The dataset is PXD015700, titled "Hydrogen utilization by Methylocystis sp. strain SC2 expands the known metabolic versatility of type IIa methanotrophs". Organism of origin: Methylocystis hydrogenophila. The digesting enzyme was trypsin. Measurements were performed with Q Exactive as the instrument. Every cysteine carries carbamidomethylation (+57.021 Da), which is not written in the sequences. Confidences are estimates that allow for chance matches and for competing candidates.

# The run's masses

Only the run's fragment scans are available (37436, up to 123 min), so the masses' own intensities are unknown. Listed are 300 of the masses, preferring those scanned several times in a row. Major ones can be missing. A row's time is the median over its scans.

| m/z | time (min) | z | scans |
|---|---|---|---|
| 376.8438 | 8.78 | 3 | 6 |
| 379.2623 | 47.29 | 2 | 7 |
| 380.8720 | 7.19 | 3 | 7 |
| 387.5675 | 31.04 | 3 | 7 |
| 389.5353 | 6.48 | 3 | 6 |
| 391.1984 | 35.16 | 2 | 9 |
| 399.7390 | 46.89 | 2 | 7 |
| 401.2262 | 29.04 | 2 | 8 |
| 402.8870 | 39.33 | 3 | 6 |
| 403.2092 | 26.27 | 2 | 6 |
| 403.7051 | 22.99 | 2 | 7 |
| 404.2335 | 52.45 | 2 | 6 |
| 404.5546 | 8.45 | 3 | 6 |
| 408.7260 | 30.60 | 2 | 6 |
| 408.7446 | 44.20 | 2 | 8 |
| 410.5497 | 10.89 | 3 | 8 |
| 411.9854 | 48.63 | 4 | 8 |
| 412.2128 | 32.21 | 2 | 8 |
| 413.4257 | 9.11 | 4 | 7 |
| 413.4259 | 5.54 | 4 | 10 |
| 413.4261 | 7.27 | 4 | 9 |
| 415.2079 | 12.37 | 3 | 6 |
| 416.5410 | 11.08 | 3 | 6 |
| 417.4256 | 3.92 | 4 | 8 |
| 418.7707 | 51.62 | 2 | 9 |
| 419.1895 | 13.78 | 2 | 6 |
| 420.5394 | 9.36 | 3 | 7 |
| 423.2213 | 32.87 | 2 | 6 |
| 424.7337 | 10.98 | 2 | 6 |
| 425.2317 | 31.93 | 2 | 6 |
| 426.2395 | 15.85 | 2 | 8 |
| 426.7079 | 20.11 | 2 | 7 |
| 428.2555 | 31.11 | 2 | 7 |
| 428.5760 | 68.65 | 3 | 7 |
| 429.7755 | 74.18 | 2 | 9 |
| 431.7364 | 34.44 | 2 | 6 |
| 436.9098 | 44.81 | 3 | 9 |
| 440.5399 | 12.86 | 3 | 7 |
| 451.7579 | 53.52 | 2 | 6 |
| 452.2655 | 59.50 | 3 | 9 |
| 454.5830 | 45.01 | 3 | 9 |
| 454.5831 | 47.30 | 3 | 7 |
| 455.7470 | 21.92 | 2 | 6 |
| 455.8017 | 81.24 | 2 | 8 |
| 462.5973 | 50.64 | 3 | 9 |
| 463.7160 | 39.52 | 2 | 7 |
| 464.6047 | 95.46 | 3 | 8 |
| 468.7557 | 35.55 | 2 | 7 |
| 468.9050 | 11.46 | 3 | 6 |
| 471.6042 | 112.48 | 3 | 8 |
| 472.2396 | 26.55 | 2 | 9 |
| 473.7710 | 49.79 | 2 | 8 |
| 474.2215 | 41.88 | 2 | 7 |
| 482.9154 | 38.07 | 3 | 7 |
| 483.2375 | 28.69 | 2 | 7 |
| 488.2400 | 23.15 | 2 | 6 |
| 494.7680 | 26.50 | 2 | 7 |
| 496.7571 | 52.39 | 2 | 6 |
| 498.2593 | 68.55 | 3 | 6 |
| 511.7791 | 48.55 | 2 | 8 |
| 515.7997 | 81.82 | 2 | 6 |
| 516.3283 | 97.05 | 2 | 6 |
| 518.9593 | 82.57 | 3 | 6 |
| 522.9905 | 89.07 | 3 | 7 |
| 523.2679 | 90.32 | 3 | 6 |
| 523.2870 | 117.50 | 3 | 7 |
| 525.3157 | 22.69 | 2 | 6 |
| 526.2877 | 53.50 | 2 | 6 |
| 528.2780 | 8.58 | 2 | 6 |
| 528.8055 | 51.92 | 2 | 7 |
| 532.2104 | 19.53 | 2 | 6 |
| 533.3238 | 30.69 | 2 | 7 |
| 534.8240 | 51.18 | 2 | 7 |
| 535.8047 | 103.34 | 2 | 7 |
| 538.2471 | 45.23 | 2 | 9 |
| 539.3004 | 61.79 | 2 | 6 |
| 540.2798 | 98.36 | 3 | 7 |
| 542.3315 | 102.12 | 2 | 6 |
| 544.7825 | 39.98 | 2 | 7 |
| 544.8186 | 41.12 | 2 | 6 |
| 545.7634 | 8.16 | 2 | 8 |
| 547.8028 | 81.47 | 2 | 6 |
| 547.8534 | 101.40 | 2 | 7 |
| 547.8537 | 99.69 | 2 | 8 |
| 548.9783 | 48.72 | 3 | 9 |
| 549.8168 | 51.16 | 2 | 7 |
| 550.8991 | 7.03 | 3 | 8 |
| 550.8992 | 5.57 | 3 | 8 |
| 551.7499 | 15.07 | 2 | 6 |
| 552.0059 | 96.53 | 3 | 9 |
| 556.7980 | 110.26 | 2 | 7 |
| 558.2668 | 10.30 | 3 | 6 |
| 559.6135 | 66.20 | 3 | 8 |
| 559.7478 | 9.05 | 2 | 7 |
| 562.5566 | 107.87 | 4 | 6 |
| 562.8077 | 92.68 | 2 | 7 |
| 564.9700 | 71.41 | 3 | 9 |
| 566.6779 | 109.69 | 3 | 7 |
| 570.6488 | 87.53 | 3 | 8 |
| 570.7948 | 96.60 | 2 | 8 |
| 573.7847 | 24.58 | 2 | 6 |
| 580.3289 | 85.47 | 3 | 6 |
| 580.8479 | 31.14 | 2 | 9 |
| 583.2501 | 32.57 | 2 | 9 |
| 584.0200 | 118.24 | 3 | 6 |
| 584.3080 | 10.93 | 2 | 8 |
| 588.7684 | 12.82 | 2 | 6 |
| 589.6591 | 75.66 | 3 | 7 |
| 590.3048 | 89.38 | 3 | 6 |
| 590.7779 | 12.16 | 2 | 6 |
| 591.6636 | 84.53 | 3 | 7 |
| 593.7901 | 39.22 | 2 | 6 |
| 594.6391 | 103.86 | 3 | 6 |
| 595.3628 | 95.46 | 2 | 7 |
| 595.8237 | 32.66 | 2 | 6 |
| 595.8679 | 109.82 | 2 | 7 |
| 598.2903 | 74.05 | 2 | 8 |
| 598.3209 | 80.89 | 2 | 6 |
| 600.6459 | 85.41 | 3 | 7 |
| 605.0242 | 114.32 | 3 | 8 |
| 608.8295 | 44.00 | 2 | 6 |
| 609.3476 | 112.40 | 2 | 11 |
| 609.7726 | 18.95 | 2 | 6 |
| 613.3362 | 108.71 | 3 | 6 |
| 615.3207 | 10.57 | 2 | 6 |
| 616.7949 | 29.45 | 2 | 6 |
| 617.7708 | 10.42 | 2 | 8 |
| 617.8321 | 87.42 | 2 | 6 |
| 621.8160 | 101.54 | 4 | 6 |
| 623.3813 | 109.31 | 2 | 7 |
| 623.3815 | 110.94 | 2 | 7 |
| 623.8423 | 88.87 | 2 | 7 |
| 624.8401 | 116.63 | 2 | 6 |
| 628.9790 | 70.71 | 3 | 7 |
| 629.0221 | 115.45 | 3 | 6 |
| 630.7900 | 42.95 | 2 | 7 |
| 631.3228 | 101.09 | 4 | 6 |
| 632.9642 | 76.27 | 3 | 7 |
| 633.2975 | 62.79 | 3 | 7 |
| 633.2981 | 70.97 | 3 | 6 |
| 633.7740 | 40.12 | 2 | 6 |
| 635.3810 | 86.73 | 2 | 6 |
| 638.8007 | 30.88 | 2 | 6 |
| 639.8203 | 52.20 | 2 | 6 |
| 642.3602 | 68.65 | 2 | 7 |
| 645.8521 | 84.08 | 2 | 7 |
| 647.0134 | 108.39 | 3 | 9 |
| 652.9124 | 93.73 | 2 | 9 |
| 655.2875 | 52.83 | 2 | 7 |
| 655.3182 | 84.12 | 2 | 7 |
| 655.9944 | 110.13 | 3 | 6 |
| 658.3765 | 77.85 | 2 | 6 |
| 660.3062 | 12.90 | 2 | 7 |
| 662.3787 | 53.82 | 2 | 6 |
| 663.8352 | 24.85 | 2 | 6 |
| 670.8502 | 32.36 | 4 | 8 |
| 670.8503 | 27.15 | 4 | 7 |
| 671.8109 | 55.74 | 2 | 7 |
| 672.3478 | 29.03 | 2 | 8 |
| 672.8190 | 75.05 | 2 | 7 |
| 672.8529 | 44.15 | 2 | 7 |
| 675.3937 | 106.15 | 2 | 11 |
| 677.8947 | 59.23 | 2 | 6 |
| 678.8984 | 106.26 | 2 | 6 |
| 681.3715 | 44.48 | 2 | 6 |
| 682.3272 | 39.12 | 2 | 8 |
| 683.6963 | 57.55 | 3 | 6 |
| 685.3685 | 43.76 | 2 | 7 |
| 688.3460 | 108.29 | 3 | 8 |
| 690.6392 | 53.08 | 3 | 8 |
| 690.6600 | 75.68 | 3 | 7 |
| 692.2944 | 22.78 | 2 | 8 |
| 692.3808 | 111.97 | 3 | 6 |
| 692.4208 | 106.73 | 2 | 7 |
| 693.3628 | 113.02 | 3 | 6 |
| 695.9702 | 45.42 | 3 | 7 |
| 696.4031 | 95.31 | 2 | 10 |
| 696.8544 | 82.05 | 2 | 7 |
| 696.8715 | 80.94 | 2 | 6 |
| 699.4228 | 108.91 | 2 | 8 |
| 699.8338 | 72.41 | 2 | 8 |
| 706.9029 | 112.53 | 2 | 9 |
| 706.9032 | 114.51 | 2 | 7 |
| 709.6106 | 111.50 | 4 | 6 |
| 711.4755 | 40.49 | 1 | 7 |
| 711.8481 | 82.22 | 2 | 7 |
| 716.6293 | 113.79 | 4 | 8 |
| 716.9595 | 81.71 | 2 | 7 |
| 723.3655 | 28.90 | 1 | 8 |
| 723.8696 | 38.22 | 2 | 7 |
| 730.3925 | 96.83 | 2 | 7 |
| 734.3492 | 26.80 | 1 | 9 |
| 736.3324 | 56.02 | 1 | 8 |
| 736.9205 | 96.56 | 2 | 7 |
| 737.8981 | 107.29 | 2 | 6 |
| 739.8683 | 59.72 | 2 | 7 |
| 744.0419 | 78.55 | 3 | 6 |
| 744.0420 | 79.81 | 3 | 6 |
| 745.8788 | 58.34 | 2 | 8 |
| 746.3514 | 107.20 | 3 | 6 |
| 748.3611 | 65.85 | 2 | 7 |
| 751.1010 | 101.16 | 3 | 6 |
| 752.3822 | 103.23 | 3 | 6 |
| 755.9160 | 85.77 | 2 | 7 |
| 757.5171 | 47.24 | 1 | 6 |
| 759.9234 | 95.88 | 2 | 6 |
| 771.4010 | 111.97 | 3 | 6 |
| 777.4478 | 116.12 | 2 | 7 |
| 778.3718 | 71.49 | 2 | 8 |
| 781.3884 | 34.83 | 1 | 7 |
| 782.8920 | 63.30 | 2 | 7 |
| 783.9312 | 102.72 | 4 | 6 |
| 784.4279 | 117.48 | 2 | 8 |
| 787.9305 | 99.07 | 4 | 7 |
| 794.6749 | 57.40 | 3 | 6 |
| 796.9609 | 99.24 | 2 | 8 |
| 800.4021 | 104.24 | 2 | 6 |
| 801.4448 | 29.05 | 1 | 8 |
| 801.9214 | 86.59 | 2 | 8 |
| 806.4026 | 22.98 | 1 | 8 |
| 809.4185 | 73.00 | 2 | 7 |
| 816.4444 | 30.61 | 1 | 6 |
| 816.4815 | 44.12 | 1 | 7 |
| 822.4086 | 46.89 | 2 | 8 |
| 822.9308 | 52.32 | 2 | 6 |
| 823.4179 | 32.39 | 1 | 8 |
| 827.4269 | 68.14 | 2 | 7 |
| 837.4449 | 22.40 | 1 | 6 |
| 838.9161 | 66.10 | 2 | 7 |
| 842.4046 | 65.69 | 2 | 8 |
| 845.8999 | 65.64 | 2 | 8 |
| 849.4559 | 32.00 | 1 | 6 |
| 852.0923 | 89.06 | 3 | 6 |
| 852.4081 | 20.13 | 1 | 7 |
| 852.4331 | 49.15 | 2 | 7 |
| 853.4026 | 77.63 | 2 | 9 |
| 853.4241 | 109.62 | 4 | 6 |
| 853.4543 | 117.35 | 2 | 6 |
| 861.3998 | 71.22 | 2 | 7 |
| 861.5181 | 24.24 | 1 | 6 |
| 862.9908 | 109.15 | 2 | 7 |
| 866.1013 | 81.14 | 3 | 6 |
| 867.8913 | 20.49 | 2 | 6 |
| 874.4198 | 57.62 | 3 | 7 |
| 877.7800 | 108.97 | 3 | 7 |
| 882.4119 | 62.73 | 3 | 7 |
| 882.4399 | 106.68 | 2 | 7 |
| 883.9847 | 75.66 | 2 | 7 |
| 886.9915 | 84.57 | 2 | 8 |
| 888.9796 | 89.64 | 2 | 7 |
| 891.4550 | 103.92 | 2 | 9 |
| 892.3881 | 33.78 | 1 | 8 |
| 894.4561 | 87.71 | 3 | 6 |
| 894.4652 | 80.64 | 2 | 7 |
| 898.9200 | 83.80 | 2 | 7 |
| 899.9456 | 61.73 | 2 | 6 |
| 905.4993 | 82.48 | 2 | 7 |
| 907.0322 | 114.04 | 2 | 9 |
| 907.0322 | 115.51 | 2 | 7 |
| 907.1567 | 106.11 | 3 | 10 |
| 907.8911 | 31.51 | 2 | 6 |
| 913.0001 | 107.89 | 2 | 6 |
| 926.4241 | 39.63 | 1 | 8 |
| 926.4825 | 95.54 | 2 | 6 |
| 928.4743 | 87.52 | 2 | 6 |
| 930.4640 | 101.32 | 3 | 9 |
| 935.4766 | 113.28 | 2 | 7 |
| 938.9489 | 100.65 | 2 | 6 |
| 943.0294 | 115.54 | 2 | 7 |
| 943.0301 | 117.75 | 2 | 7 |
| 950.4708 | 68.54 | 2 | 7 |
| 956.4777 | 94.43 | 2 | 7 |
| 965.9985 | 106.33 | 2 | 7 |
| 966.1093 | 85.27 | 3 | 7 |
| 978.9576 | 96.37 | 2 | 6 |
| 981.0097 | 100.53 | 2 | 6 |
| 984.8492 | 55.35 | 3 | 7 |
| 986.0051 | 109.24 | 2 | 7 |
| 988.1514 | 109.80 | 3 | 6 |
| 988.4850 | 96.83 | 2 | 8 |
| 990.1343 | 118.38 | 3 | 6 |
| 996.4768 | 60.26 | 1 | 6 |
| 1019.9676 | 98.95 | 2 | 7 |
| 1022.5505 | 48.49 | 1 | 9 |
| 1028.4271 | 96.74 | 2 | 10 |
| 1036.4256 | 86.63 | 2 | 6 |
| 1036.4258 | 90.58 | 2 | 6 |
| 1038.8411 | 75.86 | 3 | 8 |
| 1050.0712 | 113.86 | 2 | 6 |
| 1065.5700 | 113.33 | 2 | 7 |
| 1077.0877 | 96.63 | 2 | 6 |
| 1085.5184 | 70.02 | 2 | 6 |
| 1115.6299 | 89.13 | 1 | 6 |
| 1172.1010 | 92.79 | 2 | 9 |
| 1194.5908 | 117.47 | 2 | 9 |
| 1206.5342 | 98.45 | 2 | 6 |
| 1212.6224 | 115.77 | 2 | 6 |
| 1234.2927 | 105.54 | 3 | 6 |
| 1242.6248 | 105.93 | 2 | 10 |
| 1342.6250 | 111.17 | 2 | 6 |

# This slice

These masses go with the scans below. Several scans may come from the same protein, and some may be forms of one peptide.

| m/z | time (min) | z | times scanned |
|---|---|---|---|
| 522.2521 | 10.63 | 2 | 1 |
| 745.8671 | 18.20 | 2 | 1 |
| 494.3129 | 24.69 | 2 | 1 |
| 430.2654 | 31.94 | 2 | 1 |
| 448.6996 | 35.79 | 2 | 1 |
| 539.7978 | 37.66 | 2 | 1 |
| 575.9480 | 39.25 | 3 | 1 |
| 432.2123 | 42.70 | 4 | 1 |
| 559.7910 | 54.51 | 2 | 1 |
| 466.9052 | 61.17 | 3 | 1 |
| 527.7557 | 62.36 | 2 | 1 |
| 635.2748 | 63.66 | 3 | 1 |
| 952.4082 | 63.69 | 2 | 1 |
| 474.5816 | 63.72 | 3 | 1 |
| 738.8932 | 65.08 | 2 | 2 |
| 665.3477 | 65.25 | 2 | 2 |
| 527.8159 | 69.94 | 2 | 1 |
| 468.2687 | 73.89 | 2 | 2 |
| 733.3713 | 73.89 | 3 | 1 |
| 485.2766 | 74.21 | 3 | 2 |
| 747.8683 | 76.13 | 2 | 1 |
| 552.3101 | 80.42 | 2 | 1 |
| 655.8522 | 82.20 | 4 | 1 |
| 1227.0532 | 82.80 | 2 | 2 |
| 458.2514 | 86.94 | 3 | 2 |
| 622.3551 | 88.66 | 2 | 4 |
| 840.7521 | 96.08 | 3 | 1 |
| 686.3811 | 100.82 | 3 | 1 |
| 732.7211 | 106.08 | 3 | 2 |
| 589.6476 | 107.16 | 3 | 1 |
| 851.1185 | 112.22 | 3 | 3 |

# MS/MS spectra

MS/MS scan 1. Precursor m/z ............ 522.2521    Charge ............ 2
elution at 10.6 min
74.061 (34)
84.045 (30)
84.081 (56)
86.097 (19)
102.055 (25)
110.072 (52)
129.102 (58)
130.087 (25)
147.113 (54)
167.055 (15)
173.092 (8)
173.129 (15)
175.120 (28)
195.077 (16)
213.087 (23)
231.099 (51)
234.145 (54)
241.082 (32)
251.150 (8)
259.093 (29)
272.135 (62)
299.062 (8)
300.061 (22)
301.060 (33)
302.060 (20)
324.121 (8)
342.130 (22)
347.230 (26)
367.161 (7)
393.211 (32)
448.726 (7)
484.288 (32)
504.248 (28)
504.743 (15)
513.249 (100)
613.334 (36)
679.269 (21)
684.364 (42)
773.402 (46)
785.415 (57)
Explained peaks: y1 (147.11); y2 (234.15); y3 (347.23); y4 (484.29); y5 (613.33); y6 (684.36); y7 (785.42); y7++ (393.21); b2 (259.09); y1-H2O (129.10); y1-NH3 (130.09); y8-H2O++ (448.73); b2-H2O (241.08); b3-H2O (342.13); b6-H2O (679.27); a1 (102.06); a2 (231.10); p-H2O++ (513.25); internal-TA (173.09); internal-HL (251.15); T immonium (74.06); E-H2O immonium (84.05); K-NH3 immonium (84.08); L/I immonium (86.10); H immonium (110.07)
Best candidate: EETAEHLSK 0.99
From: Glycine--tRNA ligase beta subunit (glyS, A0A3G8M4K5, Methylocystis rosea)

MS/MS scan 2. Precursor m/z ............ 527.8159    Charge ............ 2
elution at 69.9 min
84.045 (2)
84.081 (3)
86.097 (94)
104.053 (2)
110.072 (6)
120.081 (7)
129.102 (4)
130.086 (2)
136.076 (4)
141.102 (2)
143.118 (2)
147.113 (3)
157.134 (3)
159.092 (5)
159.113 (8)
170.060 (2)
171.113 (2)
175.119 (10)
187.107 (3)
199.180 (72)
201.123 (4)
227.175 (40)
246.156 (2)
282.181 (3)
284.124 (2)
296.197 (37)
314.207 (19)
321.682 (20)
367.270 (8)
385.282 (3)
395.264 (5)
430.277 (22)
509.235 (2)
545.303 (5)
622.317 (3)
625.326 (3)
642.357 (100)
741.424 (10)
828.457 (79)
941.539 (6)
Explained peaks: y1 (175.12); y2 (246.16); y4 (430.28); y5 (545.30); y6 (642.36); y6++ (321.68); y7 (741.42); y8 (828.46); y9 (941.54); b2 (227.18); b3 (314.21); y6-NH3 (625.33); b3-H2O (296.20); b4-H2O (395.26); a2 (199.18); internal-SV-CO (159.11); internal-SV (187.11); internal-LS (201.12); internal-PDA (284.12); L/I immonium (86.10)
Best candidate: LLSVPDALAR 0.99
From: Molybdopterin molybdenumtransferase (EHO51_08790, A0A3G8M4C0, Methylocystis rosea)

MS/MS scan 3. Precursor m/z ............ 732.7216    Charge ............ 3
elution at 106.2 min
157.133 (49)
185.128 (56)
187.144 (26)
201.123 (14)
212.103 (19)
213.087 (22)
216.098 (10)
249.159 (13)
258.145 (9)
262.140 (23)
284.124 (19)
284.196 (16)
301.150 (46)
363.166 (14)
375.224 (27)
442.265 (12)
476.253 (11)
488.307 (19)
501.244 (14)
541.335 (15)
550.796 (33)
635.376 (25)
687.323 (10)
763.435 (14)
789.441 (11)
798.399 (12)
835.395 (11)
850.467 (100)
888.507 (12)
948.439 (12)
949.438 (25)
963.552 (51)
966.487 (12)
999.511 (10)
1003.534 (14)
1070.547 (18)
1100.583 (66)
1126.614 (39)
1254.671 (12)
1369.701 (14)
Explained peaks: y2 (262.14); y3 (375.22); y4 (488.31); y5 (635.38); y6 (763.44); y7 (850.47); y8 (963.55); y9 (1126.61); y11 (1254.67); y12 (1369.70); b2 (185.13); b3 (284.20); b5 (442.27); b6 (541.34); b11 (999.51); b12 (1070.55); a2 (157.13); internal-VT (201.12); internal-SQ (216.10); internal-VTG (258.15); internal-SQF (363.17); internal-LSQF (476.25)
Best candidate: ALVTGVTGQDGAYLSQFLLDK 0.99
From: GDP-mannose 4,6-dehydratase (gmd, A0A3G8M7U0, Methylocystis rosea)

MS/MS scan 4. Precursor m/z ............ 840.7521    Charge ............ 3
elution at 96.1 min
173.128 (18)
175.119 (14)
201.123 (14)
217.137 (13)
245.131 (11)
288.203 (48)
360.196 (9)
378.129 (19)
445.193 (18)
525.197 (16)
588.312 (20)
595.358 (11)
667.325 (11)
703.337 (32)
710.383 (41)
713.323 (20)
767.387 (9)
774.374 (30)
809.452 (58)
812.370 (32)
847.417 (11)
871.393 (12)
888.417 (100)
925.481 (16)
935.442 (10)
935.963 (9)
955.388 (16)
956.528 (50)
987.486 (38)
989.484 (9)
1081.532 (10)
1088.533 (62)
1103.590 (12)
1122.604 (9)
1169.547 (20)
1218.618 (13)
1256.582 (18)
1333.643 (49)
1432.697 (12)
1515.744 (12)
Explained peaks: y1 (175.12); y2 (288.20); y5 (588.31); y6 (703.34); y7 (774.37); y8 (888.42); y9 (987.49); y10 (1088.53); b5 (595.36); b6 (710.38); b7 (809.45); b8 (956.53); b9 (1103.59); b10 (1218.62); b11 (1333.64); b11++ (667.33); b13++ (767.39); y8-NH3 (871.39); b13-H2O (1515.74); internal-VT-CO (173.13); internal-VT (201.12); internal-FDD (378.13); internal-FFDD (525.20)
Best candidate: LREPVDVFFDDVTVNADNADLR 0.99
From: Glycine--tRNA ligase beta subunit (glyS, A0A3G8M4K5, Methylocystis rosea)

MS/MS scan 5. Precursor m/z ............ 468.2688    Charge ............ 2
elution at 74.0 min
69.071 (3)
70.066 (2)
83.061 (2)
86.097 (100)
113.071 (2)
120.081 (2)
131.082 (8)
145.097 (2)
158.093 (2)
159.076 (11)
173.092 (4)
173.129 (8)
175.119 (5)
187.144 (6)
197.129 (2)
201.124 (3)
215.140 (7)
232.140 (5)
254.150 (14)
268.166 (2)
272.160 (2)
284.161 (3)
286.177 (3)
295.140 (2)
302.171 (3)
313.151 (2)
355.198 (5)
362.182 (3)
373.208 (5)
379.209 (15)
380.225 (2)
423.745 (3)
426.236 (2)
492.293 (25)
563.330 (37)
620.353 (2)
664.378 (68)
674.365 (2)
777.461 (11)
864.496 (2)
Explained peaks: y1 (175.12); y2 (232.14); y3 (379.21); y4 (492.29); y5 (563.33); y6 (664.38); y7 (777.46); y8 (864.50); b2 (159.08); b3 (272.16); b4 (373.21); y1-NH3 (158.09); y3-NH3 (362.18); y8-H2O++ (423.75); b3-H2O (254.15); b4-H2O (355.20); b5-H2O (426.24); a2 (131.08); internal-TA-CO (145.10); internal-TA (173.09); internal-SI-CO (173.13); internal-IT-CO (187.14); internal-IT-H2O (197.13); internal-SI (201.12); internal-IT (215.14); internal-ITA-H2O (268.17); internal-SIT-H2O (284.16); internal-ITA (286.18); internal-SIT (302.17); L/I immonium (86.10); F immonium (120.08)
Best candidate: ASITALFGR 0.99
From: YbhB/YbcL family Raf kinase inhibitor-like protein (EHO51_02750, A0A3G8M1E5, Methylocystis rosea)

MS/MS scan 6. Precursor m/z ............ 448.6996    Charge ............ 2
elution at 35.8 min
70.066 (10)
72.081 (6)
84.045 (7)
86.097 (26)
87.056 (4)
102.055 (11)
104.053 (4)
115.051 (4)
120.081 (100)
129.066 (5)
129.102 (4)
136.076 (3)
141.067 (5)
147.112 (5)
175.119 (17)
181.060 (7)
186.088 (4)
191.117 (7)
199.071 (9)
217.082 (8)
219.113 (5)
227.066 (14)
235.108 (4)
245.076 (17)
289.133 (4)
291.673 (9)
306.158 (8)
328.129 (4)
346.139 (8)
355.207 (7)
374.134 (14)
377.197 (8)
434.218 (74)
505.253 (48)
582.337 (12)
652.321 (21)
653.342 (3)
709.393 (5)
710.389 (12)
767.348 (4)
Explained peaks: y1 (175.12); y2 (306.16); y3 (377.20); y4 (434.22); y5 (505.25); y6 (652.32); y7 (767.35); b2 (245.08); y2-NH3 (289.13); b2-H2O (227.07); b3-H2O (374.13); a1 (102.06); a2 (217.08); internal-AG (129.07); internal-FA-CO (191.12); internal-FA (219.11); E-H2O immonium (84.05); M immonium (104.05); F immonium (120.08)
Best candidate: EDFAGAMR 0.99
From: Glycine--tRNA ligase beta subunit (glyS, A0A3G8M4K5, Methylocystis rosea)

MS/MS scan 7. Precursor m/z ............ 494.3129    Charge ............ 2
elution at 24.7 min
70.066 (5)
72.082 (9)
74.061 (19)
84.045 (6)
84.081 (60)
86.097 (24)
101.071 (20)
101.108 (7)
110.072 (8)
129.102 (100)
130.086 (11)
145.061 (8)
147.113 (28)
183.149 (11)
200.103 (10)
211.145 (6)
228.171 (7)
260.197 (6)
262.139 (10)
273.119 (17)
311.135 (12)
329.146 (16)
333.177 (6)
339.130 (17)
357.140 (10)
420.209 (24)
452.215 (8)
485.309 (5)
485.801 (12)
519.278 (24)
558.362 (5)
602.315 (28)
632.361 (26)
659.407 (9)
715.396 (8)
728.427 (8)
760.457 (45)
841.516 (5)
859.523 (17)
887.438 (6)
Explained peaks: y1 (147.11); y2 (260.20); y6 (558.36); y7 (659.41); y8 (760.46); y9 (859.52); b2 (228.17); b8 (728.43); b9 (841.52); y1-H2O (129.10); y1-NH3 (130.09); b2-NH3 (211.15); a1 (101.11); p-H2O++ (485.31); p-NH3++ (485.80); V immonium (72.08); T immonium (74.06); K-NH3 immonium (84.08); L/I immonium (86.10)
Best candidate: KVTTGVAAIK 0.99
From: GDP-mannose 4,6-dehydratase (gmd, A0A3G8M7U0, Methylocystis rosea)

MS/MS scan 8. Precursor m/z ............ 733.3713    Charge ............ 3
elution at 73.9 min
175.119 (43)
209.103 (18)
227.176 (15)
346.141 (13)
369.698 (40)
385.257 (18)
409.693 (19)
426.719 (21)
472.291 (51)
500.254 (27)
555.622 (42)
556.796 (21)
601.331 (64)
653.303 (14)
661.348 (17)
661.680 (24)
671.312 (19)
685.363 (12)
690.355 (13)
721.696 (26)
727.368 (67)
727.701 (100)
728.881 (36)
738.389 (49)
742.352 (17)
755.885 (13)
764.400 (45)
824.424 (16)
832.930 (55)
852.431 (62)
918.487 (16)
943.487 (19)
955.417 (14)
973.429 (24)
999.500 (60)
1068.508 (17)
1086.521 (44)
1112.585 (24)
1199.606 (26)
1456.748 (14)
Explained peaks: y1 (175.12); y3 (385.26); y4 (472.29); y5 (601.33); y6 (738.39); y6++ (369.70); y7 (852.43); y7++ (426.72); y8 (999.50); y8++ (500.25); y9 (1112.59); y9++ (556.80); y12++ (685.36); y13 (1456.75); y13++ (728.88); y14++ (764.40); y15++ (832.93); y18+++ (661.35); y19+++ (690.36); b6 (671.31); b7 (742.35); b10 (973.43); b11 (1086.52); b12 (1199.61); y14-NH3++ (755.89); b3-H2O (346.14); b6-H2O (653.30); b11-H2O (1068.51); p-H2O+++ (727.37); p-NH3+++ (727.70); internal-HA (209.10); internal-IL (227.18); y18+++ isotope (661.68)
Best candidate: ESFGLHASSGILFNHESPLR 0.99
From: GDP-mannose 4,6-dehydratase (gmd, A0A3G8M7U0, Methylocystis rosea)

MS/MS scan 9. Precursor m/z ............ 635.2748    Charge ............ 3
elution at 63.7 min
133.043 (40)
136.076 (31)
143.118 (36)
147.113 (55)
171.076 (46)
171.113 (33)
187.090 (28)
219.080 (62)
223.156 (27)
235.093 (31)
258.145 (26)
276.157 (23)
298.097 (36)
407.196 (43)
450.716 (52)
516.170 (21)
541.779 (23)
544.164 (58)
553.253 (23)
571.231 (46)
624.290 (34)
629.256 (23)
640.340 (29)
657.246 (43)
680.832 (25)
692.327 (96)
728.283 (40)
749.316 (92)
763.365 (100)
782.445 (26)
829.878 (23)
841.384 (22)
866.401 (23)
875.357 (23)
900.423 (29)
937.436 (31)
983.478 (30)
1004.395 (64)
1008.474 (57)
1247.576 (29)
Explained peaks: y1 (147.11); y2 (276.16); y3 (407.20); y6 (692.33); y7 (763.37); y8 (900.42); y8++ (450.72); y11 (1247.58); y11++ (624.29); y12++ (680.83); y14+++ (553.25); b4 (544.16); b5 (657.25); b6 (728.28); b7 (875.36); b8 (1004.40); b9++ (571.23); b13++ (749.32); y2-H2O (258.15); a2 (219.08); a4 (516.17); a5 (629.26); internal-GL-CO (143.12); internal-GL (171.11); internal-CH (298.10); C(cam) immonium (133.04)
Best candidate: DMCHIAFEHAGLDMEK 0.99
From: GDP-mannose 4,6-dehydratase (gmd, A0A3G8M7U0, Methylocystis rosea)

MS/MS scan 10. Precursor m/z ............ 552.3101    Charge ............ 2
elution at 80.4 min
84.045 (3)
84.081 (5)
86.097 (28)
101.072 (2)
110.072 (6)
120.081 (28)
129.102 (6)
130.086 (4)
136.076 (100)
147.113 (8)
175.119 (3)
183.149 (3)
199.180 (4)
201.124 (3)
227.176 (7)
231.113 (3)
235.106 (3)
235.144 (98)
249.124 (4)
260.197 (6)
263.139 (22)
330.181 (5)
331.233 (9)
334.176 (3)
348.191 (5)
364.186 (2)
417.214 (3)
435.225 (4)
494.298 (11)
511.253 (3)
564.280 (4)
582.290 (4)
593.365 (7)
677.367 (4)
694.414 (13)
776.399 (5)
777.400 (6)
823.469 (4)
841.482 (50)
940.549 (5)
Explained peaks: y1 (147.11); y2 (260.20); y3 (331.23); y4 (494.30); y5 (593.37); y6 (694.41); y7 (841.48); y8 (940.55); b2 (263.14); b4 (511.25); y1-H2O (129.10); y1-NH3 (130.09); y7-H2O (823.47); a2 (235.14); internal-TV (201.12); internal-FT-H2O (231.11); internal-YA (235.11); internal-FT (249.12); internal-VFT-H2O (330.18); internal-VYA (334.18); internal-VFT (348.19); internal-TVY (364.19); internal-TVYA (435.23); K-NH3 immonium (84.08); L/I immonium (86.10); F immonium (120.08); Y immonium (136.08)
Best candidate: YVFTVYALK 0.99
From: YbhB/YbcL family Raf kinase inhibitor-like protein (EHO51_02750, A0A3G8M1E5, Methylocystis rosea)

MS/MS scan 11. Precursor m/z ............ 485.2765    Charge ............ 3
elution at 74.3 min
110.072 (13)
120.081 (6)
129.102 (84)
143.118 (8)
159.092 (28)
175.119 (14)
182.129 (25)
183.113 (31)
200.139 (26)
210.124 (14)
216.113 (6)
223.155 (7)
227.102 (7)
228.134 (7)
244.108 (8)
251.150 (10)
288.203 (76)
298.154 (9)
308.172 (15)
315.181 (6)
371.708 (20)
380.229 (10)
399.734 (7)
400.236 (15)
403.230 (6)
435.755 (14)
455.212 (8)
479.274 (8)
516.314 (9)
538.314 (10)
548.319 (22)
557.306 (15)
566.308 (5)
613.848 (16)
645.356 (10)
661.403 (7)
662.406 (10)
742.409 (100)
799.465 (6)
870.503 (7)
Explained peaks: y1 (175.12); y2 (288.20); y3 (403.23); y4 (516.31); y5 (645.36); y6 (742.41); y6++ (371.71); y7 (870.50); y7++ (435.76); y9++ (557.31); y10++ (613.85); b2 (228.13); b2-H2O (210.12); b4-H2O (380.23); b5-H2O (566.31); a2 (200.14); p-H2O+++ (479.27); internal-GW-CO (216.11); internal-PE (227.10); internal-GW (244.11); internal-WK (315.18); internal-PEID (455.21); W immonium (159.09)
Best candidate: QVLGWKPEIDLR 0.99
From: GDP-mannose 4,6-dehydratase (gmd, A0A3G8M7U0, Methylocystis rosea)

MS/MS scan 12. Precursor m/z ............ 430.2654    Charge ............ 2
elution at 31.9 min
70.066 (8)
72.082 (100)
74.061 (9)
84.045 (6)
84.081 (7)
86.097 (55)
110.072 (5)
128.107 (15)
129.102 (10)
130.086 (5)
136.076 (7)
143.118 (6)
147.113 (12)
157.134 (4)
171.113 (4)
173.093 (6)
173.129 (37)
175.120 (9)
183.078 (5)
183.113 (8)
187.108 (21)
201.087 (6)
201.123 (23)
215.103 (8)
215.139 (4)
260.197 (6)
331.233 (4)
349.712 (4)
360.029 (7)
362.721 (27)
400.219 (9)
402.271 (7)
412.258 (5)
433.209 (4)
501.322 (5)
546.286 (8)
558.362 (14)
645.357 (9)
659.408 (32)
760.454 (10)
Against scan 7, the neutral mass is about 128.10 Da lighter. Recurring here: that scan's y1, y2, y6, y7 and y8.
Explained peaks: y1 (147.11); y2 (260.20); y3 (331.23); y4 (402.27); y6 (558.36); y7 (659.41); y8 (760.45); b2 (201.12); y1-H2O (129.10); y1-NH3 (130.09); b2-H2O (183.11); a2 (173.13); internal-VA-CO (143.12); internal-VA (171.11); V immonium (72.08); T immonium (74.06); K-NH3 immonium (84.08); L/I immonium (86.10)
Best candidate: VTTGVAAIK 0.98
From: GDP-mannose 4,6-dehydratase (gmd, A0A3G8M7U0, Methylocystis rosea)

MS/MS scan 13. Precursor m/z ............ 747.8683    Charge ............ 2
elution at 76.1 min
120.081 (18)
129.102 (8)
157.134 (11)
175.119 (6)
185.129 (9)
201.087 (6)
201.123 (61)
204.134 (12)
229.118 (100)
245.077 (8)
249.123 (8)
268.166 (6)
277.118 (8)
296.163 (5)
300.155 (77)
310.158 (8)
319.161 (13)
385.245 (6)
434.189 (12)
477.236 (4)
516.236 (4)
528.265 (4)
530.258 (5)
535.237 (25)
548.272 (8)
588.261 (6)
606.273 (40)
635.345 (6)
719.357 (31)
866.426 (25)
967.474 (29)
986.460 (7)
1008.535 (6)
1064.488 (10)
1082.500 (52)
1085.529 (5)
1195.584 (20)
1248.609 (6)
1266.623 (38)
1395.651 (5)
Explained peaks: no assignments
Best candidate: unassigned

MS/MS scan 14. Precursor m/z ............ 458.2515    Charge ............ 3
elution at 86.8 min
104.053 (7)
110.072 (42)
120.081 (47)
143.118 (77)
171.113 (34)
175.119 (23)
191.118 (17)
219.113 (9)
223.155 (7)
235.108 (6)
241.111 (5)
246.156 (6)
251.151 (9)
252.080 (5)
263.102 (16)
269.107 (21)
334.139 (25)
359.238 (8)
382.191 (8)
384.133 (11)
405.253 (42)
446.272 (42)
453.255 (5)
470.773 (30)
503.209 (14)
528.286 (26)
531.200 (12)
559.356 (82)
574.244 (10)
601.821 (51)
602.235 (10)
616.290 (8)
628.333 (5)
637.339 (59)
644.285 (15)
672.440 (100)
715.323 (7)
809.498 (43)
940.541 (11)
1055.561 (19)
Explained peaks: no assignments
Best candidate: none found

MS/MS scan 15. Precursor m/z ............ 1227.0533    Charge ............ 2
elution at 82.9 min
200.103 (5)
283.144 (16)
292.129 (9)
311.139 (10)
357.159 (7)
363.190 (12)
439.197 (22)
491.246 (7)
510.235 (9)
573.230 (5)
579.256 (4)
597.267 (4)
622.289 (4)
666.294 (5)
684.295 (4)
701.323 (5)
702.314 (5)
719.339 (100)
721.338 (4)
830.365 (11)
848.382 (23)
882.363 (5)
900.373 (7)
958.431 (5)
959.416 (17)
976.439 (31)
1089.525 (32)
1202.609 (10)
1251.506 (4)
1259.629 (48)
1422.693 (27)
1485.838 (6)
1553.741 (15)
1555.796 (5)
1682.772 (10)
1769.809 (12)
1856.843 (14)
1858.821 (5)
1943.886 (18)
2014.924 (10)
Explained peaks: y3 (363.19); y4 (491.25); y5 (622.29); y6 (719.34); y7 (848.38); y8 (976.44); y9 (1089.53); y10 (1202.61); y11 (1259.63); y12 (1422.69); y13 (1553.74); y14 (1682.77); y15 (1769.81); y16 (1856.84); y17 (1943.89); y18 (2014.92); b2 (311.14); b3 (439.20); b4 (510.24); b5 (597.27); b6 (684.30); b8 (900.37); b11 (1251.51); y6-H2O (701.32); y6-NH3 (702.31); y7-H2O (830.37); y8-H2O (958.43); y8-NH3 (959.42); b5-H2O (579.26); b6-H2O (666.29); b8-H2O (882.36); a2 (283.14); internal-QA (200.10); internal-YQ (292.13); internal-PMQ (357.16); internal-PMQSE (573.23)
Best candidate: FYQASSSEMYGLIQEPMQSEK 0.99
From: GDP-mannose 4,6-dehydratase (gmd, A0A3G8M7U0, Methylocystis rosea)

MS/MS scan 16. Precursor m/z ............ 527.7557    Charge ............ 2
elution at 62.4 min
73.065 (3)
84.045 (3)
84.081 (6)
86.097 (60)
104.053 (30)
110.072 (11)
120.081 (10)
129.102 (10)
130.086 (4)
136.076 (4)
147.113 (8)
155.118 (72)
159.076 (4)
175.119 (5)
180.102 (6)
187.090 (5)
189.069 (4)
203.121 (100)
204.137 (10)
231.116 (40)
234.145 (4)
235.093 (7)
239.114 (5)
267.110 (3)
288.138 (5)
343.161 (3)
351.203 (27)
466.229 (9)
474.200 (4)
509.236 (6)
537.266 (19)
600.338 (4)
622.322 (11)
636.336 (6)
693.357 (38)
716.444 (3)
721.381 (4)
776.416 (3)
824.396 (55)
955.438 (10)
Explained peaks: y1 (147.11); y2 (204.14); y3 (351.20); y4 (466.23); y5 (537.27); y6 (636.34); y7 (693.36); y8 (824.40); y9 (955.44); b2 (231.12); y1-H2O (129.10); y1-NH3 (130.09); a2 (203.12); internal-MG (189.07); internal-MGV (288.14); internal-GVAD (343.16); K-NH3 immonium (84.08); M immonium (104.05); F immonium (120.08)
Best candidate: VMMGVADFGK 0.99
From: Glycine--tRNA ligase beta subunit (glyS, A0A3G8M4K5, Methylocystis rosea)

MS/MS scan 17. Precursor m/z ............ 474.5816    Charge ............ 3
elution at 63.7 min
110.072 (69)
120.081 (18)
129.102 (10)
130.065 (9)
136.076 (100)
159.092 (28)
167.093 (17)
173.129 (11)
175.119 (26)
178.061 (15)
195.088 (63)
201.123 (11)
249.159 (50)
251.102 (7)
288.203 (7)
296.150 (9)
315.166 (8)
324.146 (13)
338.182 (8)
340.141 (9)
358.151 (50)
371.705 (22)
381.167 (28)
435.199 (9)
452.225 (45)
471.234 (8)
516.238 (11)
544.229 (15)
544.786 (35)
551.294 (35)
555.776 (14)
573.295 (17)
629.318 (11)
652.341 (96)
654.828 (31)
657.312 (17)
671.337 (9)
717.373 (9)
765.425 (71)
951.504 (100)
Explained peaks: y1 (175.12); y2 (338.18); y3 (452.23); y4 (551.29); y5 (652.34); y6 (765.43); y7 (951.50); y8++ (544.79); y9++ (573.30); y10++ (654.83); b4 (471.23); b5 (657.31); y3-NH3 (435.20); a2 (249.16); a5 (629.32); internal-GH-CO (167.09); internal-TV-CO (173.13); internal-GH (195.09); internal-TV (201.12); internal-HW-CO (296.15); internal-TVN (315.17); internal-HW (324.15); internal-YGH (358.15); internal-GHW (381.17); internal-YGHW (544.23); H immonium (110.07); Y immonium (136.08); W immonium (159.09)
Best candidate: LYGHWITVNYR 0.99
From: GDP-mannose 4,6-dehydratase (gmd, A0A3G8M7U0, Methylocystis rosea)

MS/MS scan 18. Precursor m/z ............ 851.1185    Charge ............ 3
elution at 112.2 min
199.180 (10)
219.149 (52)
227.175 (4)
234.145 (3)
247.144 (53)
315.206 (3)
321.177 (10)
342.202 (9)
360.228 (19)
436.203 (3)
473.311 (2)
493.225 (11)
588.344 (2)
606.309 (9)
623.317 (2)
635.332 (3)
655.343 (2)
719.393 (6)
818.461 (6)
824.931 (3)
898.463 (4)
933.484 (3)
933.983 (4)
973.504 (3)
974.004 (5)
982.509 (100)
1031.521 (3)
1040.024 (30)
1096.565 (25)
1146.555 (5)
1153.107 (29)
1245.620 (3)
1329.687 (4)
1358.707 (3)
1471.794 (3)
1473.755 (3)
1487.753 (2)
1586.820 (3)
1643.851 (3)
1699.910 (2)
Explained peaks: y2 (234.15); y3 (321.18); y4 (436.20); y5 (493.23); y6 (606.31); y7 (719.39); y8 (818.46); y9 (933.48); y13 (1329.69); y15++ (824.93); y16++ (898.46); y17++ (933.98); y18++ (982.51); y19++ (1040.02); y20++ (1096.57); y21++ (1153.11); b2 (247.14); b3 (360.23); b4 (473.31); b5 (588.34); y18-H2O++ (973.50); y18-NH3++ (974.00); a2 (219.15); internal-II-CO (199.18); internal-II (227.18); internal-IID (342.20); internal-PAFYR (635.33)
Best candidate: FVIIDPAFYRPAEVDVLLGDSSK 0.99
From: GDP-mannose 4,6-dehydratase (gmd, A0A3G8M7U0, Methylocystis rosea)

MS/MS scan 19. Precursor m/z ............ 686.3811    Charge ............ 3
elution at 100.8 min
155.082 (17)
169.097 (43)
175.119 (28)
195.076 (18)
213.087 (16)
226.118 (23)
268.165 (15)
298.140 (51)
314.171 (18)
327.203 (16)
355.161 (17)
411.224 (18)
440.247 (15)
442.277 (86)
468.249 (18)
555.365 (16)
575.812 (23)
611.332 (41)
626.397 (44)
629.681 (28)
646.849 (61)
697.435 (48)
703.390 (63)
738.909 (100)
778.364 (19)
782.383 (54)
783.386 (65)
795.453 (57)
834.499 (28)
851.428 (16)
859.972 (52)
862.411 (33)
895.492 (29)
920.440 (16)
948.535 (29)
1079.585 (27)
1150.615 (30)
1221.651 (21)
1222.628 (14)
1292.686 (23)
Explained peaks: y1 (175.12); y4 (442.28); y5 (555.37); y6 (626.40); y7 (697.44); y8 (834.50); y9 (948.54); y10 (1079.59); y11 (1150.62); y11++ (575.81); y12 (1221.65); y12++ (611.33); y13 (1292.69); y13++ (646.85); y14++ (703.39); y15++ (738.91); y16++ (795.45); y17++ (859.97); y18++ (895.49); y19+++ (629.68); b3 (268.17); b5 (468.25); a5 (440.25); internal-GP (155.08); internal-PA (169.10); internal-GPA (226.12); internal-PAE (298.14); internal-AEL (314.17); internal-ALAA (327.20); internal-GPAE (355.16); internal-PAEL (411.22)
Best candidate: LGPAELALAAAMNHAAIPVAR 0.99
From: a variant or close relative of Molybdopterin molybdenumtransferase (EHO51_08790, A0A3G8M4C0, Methylocystis rosea)

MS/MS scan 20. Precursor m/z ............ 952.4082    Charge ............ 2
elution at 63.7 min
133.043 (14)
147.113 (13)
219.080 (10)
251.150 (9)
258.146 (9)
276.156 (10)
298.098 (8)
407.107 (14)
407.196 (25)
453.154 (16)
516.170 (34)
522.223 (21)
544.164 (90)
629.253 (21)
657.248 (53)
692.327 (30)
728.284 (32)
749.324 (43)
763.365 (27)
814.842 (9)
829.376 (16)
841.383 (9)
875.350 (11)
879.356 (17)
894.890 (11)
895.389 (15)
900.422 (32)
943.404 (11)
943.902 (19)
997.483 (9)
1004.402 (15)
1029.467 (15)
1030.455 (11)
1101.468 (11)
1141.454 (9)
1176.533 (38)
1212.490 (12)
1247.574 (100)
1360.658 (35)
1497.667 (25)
The same neutral mass as scan 9, in a different charge state and at about the same time. The peaks in common include scan 9's b13++, y1, y2, y3, y6, y7, y8 and y11.
Explained peaks: y1 (147.11); y2 (276.16); y3 (407.20); y4 (522.22); y6 (692.33); y7 (763.37); y8 (900.42); y9 (1029.47); y10 (1176.53); y11 (1247.57); y12 (1360.66); y14++ (829.38); y15++ (894.89); b3 (407.11); b4 (544.16); b5 (657.25); b6 (728.28); b7 (875.35); b8 (1004.40); b9 (1141.45); b10 (1212.49); b13++ (749.32); b14++ (814.84); b15++ (879.36); y2-H2O (258.15); a2 (219.08); a4 (516.17); a5 (629.25); p-H2O++ (943.40); p-NH3++ (943.90); internal-HI (251.15); internal-CH (298.10); C(cam) immonium (133.04); y15++ isotope (895.39)
Best candidate: DMCHIAFEHAGLDMEK 0.99
From: GDP-mannose 4,6-dehydratase (gmd, A0A3G8M7U0, Methylocystis rosea)

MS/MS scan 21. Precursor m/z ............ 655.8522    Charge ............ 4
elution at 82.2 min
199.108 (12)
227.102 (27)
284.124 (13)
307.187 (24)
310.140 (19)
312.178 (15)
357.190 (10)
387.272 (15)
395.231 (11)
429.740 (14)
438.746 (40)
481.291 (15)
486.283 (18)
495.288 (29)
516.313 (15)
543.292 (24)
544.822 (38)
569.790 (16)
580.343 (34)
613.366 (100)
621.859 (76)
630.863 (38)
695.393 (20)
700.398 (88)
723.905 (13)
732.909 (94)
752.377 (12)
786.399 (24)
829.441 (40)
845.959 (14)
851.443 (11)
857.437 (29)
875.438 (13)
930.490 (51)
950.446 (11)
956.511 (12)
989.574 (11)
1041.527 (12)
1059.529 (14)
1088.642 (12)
Explained peaks: y3 (387.27); y4 (516.31); y5 (613.37); y5++ (307.19); y6 (700.40); y7 (829.44); y8 (930.49); y9 (1059.53); b6++ (395.23); b7++ (438.75); b8 (989.57); b8++ (495.29); b9 (1088.64); b9++ (544.82); b10++ (580.34); b11++ (630.86); b13++ (732.91); b15++ (845.96); y10-H2O++ (569.79); b7-H2O++ (429.74); b8-H2O++ (486.28); b11-H2O++ (621.86); b12-H2O++ (695.39); b13-H2O++ (723.91); internal-PE-CO (199.11); internal-PE (227.10); internal-GPE (284.12)
Best candidate: WVRPLHSIVATFGPETESPEIVR 0.99
From: Glycine--tRNA ligase beta subunit (glyS, A0A3G8M4K5, Methylocystis rosea)

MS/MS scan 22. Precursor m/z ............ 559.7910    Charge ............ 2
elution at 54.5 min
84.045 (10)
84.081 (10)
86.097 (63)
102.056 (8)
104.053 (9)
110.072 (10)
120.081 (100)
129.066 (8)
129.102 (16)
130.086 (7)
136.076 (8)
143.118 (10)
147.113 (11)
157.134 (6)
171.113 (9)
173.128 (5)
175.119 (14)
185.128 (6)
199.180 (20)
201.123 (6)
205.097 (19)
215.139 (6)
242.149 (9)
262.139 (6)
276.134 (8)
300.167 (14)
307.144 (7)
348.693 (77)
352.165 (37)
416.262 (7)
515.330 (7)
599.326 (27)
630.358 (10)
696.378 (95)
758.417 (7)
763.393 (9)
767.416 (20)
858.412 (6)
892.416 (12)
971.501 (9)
Explained peaks: y1 (175.12); y6 (599.33); y6++ (300.17); y7 (696.38); y7++ (348.69); y8 (767.42); y10 (971.50); b2 (205.10); b3 (352.17); internal-GFA (276.13); Q-NH3 immonium (84.05); F immonium (120.08)
Best candidate: FGFAPPGQAAR 0.99
From: Molybdate ABC transporter substrate-binding protein (modA, A0ABX6EJX8, Methylocystis rosea)

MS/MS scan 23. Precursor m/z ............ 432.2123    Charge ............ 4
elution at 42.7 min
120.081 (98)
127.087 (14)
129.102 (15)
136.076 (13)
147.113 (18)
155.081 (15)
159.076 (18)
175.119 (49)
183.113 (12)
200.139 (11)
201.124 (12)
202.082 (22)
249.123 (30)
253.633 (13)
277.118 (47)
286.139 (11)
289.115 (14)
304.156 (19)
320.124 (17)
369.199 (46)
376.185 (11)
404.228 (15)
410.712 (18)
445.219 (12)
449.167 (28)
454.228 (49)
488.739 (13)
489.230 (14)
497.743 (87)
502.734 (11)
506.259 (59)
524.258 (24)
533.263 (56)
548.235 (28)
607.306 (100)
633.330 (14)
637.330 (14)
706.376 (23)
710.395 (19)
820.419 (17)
Explained peaks: y1 (175.12); y3 (369.20); y4 (506.26); y4++ (253.63); y5 (607.31); y5++ (304.16); y6 (706.38); y7 (820.42); y7++ (410.71); y8++ (454.23); y9++ (497.74); y10++ (533.26); b2 (277.12); b3 (376.19); b5 (548.24); y4-NH3 (489.23); y8-H2O++ (445.22); y9-H2O++ (488.74); y10-H2O++ (524.26); a2 (249.12); internal-AS (159.08); internal-VT-H2O (183.11); internal-VT (201.12); internal-SN (202.08); internal-DGI (286.14); internal-SSN (289.12); F immonium (120.08)
Best candidate: FEVDGIASSNVTHGHR 0.99
From: Glycine--tRNA ligase beta subunit (glyS, A0A3G8M4K5, Methylocystis rosea)

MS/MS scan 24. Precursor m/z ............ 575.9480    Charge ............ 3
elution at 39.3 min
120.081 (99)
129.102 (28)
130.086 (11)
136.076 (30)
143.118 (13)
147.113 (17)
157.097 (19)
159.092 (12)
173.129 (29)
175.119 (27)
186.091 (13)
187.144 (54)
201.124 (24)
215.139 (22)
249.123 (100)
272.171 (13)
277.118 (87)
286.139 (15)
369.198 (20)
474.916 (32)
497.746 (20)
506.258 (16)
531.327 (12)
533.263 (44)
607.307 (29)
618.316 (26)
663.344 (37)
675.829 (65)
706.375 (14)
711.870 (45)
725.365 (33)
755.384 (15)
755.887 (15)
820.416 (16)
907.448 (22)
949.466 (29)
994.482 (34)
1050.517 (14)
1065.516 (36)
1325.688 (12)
The same neutral mass as scan 23, at another charge, but 3 min earlier. Recurring here: that scan's y1, y3, y4, y5, y6, y7, y9++ and y10++.
Explained peaks: y1 (175.12); y3 (369.20); y4 (506.26); y5 (607.31); y6 (706.38); y7 (820.42); y8 (907.45); y9 (994.48); y9++ (497.75); y10 (1065.52); y10++ (533.26); y12++ (618.32); y13++ (675.83); y14++ (725.37); b2 (277.12); a2 (249.12); internal-VT-CO (173.13); internal-VT (201.12); internal-DGI (286.14); F immonium (120.08)
Best candidate: FEVDGIASSNVTHGHR 0.99
From: Glycine--tRNA ligase beta subunit (glyS, A0A3G8M4K5, Methylocystis rosea)

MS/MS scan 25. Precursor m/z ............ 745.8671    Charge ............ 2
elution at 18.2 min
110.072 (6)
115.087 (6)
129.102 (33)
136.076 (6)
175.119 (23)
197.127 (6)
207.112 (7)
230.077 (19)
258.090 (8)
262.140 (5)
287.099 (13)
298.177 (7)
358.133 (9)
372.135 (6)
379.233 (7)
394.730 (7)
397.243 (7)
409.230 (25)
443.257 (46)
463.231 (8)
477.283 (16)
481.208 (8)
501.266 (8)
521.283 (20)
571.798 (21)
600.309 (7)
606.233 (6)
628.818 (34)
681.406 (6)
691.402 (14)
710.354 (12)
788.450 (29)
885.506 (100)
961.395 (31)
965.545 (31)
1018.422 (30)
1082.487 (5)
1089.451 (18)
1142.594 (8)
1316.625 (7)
Explained peaks: y1 (175.12); y3 (409.23); y6 (691.40); y7 (788.45); y7++ (394.73); y8 (885.51); y8++ (443.26); y10 (1142.59); y10++ (571.80); y11++ (600.31); y12++ (628.82); y13++ (710.35); b6 (606.23); b13 (1316.63); a2 (207.11); internal-PC (258.09); internal-GGPC (372.14); internal-PPPGK (477.28); H immonium (110.07); Y immonium (136.08)
Best candidate: AYGGPCPPPGKPHR 0.99
From: YbhB/YbcL family Raf kinase inhibitor-like protein (EHO51_02750, A0A3G8M1E5, Methylocystis rosea)

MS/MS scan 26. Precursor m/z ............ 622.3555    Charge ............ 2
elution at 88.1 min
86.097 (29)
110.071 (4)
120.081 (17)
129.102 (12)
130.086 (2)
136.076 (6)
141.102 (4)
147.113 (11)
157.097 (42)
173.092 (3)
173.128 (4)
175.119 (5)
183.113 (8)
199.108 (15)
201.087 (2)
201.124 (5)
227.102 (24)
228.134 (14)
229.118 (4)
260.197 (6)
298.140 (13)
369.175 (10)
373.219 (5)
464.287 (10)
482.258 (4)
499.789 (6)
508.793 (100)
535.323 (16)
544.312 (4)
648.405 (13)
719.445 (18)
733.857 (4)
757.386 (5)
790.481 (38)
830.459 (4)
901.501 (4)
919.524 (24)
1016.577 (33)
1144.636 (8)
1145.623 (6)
Explained peaks: no assignments
Best candidate: no reliable match

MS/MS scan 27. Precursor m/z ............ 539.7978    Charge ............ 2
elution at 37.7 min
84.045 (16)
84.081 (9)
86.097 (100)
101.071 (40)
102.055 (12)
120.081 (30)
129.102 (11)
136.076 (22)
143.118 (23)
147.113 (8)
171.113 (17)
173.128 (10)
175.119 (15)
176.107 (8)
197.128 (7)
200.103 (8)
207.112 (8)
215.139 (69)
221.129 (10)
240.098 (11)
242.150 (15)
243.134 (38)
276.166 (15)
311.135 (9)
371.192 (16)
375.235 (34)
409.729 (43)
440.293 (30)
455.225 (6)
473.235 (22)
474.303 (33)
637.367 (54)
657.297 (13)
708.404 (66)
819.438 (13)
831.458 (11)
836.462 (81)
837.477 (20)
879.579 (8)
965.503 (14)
Explained peaks: y1 (175.12); y2 (276.17); y3 (375.24); y4 (474.30); y5 (637.37); y6 (708.40); y7 (836.46); y8 (965.50); b2 (243.13); b3 (371.19); y7-NH3 (819.44); y7-H2O++ (409.73); a2 (215.14); internal-QA (200.10); E-H2O immonium (84.05); L/I immonium (86.10); Q immonium (101.07); E immonium (102.06); Y immonium (136.08)
Best candidate: LEQAYVVTR 0.99
From: Molybdate ABC transporter substrate-binding protein (modA, A0ABX6EJX8, Methylocystis rosea)

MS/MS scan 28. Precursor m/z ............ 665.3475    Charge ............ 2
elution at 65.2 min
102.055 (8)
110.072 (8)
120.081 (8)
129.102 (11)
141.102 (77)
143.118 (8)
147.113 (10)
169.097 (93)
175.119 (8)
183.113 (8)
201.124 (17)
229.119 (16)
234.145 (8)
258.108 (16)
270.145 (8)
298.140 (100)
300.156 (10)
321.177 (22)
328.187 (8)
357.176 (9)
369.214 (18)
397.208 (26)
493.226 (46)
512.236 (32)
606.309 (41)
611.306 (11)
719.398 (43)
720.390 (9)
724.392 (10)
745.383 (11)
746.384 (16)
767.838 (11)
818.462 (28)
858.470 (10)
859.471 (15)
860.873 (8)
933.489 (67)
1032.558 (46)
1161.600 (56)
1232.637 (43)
Against scan 18, this peptide measures about 1221.65 Da lighter. Recurring here: scan 18's y2, y3, y5, y6, y7, y8 and y9.
Explained peaks: y1 (147.11); y2 (234.15); y3 (321.18); y5 (493.23); y6 (606.31); y7 (719.40); y8 (818.46); y9 (933.49); y10 (1032.56); y11 (1161.60); y12 (1232.64); b2 (169.10); b3 (298.14); b4 (397.21); b5 (512.24); b6 (611.31); b7 (724.39); y1-H2O (129.10); a2 (141.10); a3 (270.15); a4 (369.21); internal-EV-CO (201.12); internal-EV (229.12); internal-AEV (300.16); internal-DVL (328.19); E immonium (102.06)
Best candidate: PAEVDVLLGDSSK 0.99
From: GDP-mannose 4,6-dehydratase (gmd, A0A3G8M7U0, Methylocystis rosea)

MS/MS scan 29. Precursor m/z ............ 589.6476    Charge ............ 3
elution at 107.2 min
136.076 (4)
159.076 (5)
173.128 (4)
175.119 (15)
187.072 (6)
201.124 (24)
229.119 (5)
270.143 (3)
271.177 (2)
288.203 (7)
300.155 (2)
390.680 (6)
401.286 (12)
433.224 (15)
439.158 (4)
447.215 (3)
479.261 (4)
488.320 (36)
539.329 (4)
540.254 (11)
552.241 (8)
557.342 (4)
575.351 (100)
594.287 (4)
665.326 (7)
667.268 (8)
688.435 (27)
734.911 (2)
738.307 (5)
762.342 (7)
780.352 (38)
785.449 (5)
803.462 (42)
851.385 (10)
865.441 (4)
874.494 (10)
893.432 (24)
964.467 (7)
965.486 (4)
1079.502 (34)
Explained peaks: y1 (175.12); y2 (288.20); y3 (401.29); y4 (488.32); y5 (575.35); y6 (688.44); y7 (803.46); y8 (874.49); b2 (229.12); b4 (479.26); b5 (594.29); b6 (665.33); b7 (780.35); b7++ (390.68); b8 (893.43); b9 (964.47); b10 (1079.50); b10++ (540.25); y2-NH3 (271.18); y5-H2O (557.34); y7-H2O (785.45); b7-H2O (762.34); a2 (201.12); a8 (865.44); internal-DA-CO (159.08); internal-DA (187.07); internal-ADL (300.16); internal-HDAD (439.16)
Best candidate: LN(deam)LHDADLADLSSLLR 0.98
From: GDP-mannose 4,6-dehydratase (gmd, A0A3G8M7U0, Methylocystis rosea)

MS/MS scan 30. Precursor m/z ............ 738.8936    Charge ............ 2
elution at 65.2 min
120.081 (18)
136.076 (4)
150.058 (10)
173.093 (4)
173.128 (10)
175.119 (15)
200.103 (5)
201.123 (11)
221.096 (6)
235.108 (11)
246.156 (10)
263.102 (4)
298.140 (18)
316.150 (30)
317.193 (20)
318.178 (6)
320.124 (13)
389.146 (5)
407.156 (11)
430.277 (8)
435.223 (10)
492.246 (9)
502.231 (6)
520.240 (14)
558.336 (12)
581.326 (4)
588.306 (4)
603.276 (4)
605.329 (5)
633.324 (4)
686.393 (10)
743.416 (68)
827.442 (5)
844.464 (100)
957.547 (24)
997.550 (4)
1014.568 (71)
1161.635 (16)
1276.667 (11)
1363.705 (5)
Explained peaks: no assignments
Best candidate: not identified

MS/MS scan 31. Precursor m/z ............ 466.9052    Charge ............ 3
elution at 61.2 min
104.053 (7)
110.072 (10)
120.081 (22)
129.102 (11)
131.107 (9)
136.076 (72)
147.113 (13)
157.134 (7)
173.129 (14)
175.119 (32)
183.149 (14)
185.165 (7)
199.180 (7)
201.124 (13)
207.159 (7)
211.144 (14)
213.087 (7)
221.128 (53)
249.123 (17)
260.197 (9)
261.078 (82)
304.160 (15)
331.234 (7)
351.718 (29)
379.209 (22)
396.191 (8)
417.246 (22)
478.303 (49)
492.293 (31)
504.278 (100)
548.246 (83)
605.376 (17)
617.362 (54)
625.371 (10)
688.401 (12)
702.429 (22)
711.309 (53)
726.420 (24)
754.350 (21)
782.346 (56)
Explained peaks: y1 (175.12); y2 (304.16); y3 (417.25); y4 (504.28); y5 (617.36); y6 (688.40); b4 (548.25); b5 (711.31); b6 (782.35); a6 (754.35); internal-LS-CO (173.13); internal-LS (201.12); F immonium (120.08); Y immonium (136.08)
Best candidate: RFEDYALSLER 0.99
From: Glycine--tRNA ligase beta subunit (glyS, A0A3G8M4K5, Methylocystis rosea)

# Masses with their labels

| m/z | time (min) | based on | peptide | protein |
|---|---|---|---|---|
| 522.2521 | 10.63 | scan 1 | EETAEHLSK | glyS |
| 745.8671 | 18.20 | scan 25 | AYGGPCPPPGKPHR | YbhB/YbcL family Raf kinase inhibitor-like protein (A0A3G8M1E5) |
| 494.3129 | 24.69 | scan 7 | KVTTGVAAIK | gmd |
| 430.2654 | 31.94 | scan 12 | VTTGVAAIK | gmd |
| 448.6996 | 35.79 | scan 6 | EDFAGAMR | glyS |
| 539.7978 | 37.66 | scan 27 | LEQAYVVTR | modA |
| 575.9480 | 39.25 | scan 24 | FEVDGIASSNVTHGHR | glyS |
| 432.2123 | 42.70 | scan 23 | FEVDGIASSNVTHGHR | glyS |
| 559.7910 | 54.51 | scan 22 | FGFAPPGQAAR | modA |
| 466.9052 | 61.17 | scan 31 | RFEDYALSLER | glyS |
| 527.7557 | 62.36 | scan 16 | VMMGVADFGK | glyS |
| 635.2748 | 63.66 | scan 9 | DMCHIAFEHAGLDMEK | gmd |
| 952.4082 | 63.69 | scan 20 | DMCHIAFEHAGLDMEK | gmd |
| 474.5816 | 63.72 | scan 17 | LYGHWITVNYR | gmd |
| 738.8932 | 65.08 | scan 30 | not assigned | - |
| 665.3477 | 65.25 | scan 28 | PAEVDVLLGDSSK | gmd |
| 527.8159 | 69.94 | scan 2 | LLSVPDALAR | Molybdopterin molybdenumtransferase (A0A3G8M4C0) |
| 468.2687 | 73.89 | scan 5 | ASITALFGR | YbhB/YbcL family Raf kinase inhibitor-like protein (A0A3G8M1E5) |
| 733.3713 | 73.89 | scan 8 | ESFGLHASSGILFNHESPLR | gmd |
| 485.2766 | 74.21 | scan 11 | QVLGWKPEIDLR | gmd |
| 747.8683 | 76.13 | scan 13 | not assigned | - |
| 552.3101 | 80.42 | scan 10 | YVFTVYALK | YbhB/YbcL family Raf kinase inhibitor-like protein (A0A3G8M1E5) |
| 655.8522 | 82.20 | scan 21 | WVRPLHSIVATFGPETESPEIVR | glyS |
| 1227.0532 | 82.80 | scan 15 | FYQASSSEMYGLIQEPMQSEK | gmd |
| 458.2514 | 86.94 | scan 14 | not assigned | - |
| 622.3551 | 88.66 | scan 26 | not assigned | - |
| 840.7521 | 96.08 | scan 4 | LREPVDVFFDDVTVNADNADLR | glyS |
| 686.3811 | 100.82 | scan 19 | LGPAELALAAAMNHAAIPVAR | a variant or close relative of Molybdopterin molybdenumtransferase (A0A3G8M4C0) |
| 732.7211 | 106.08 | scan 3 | ALVTGVTGQDGAYLSQFLLDK | gmd |
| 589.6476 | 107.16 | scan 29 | LN(deam)LHDADLADLSSLLR | gmd |
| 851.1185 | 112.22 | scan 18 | FVIIDPAFYRPAEVDVLLGDSSK | gmd |

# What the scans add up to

- Scans 1, 4, 6, 16, 21, 23, 24 and 31: 7 peptides of Glycine--tRNA ligase beta subunit (glyS, A0A3G8M4K5, Methylocystis rosea). These scans cover residues 155-193, 204-214, 679-695, 700-721 and 734-743 of its 751 residues.
- Scans 2 and 19: 2 peptides of Molybdopterin molybdenumtransferase (EHO51_08790, A0A3G8M4C0, Methylocystis rosea) or of its close relatives.
- Scans 3, 7, 8, 9, 11, 12, 15, 17, 18, 20, 28 and 29: 11 peptides of GDP-mannose 4,6-dehydratase (gmd, A0A3G8M7U0, Methylocystis rosea). These scans cover residues 5-25, 55-70, 123-143, 157-187, 195-204, 256-294 and 297-308 of its 327 residues.
- Scans 5, 10 and 25: 3 peptides of YbhB/YbcL family Raf kinase inhibitor-like protein (EHO51_02750, A0A3G8M1E5, Methylocystis rosea). These scans cover residues 128-150 and 177-185 of its 185 residues.
- Scans 22 and 27: 2 peptides of Molybdate ABC transporter substrate-binding protein (modA, A0ABX6EJX8, Methylocystis rosea). These scans cover residues 215-223 and 250-260 of its 260 residues.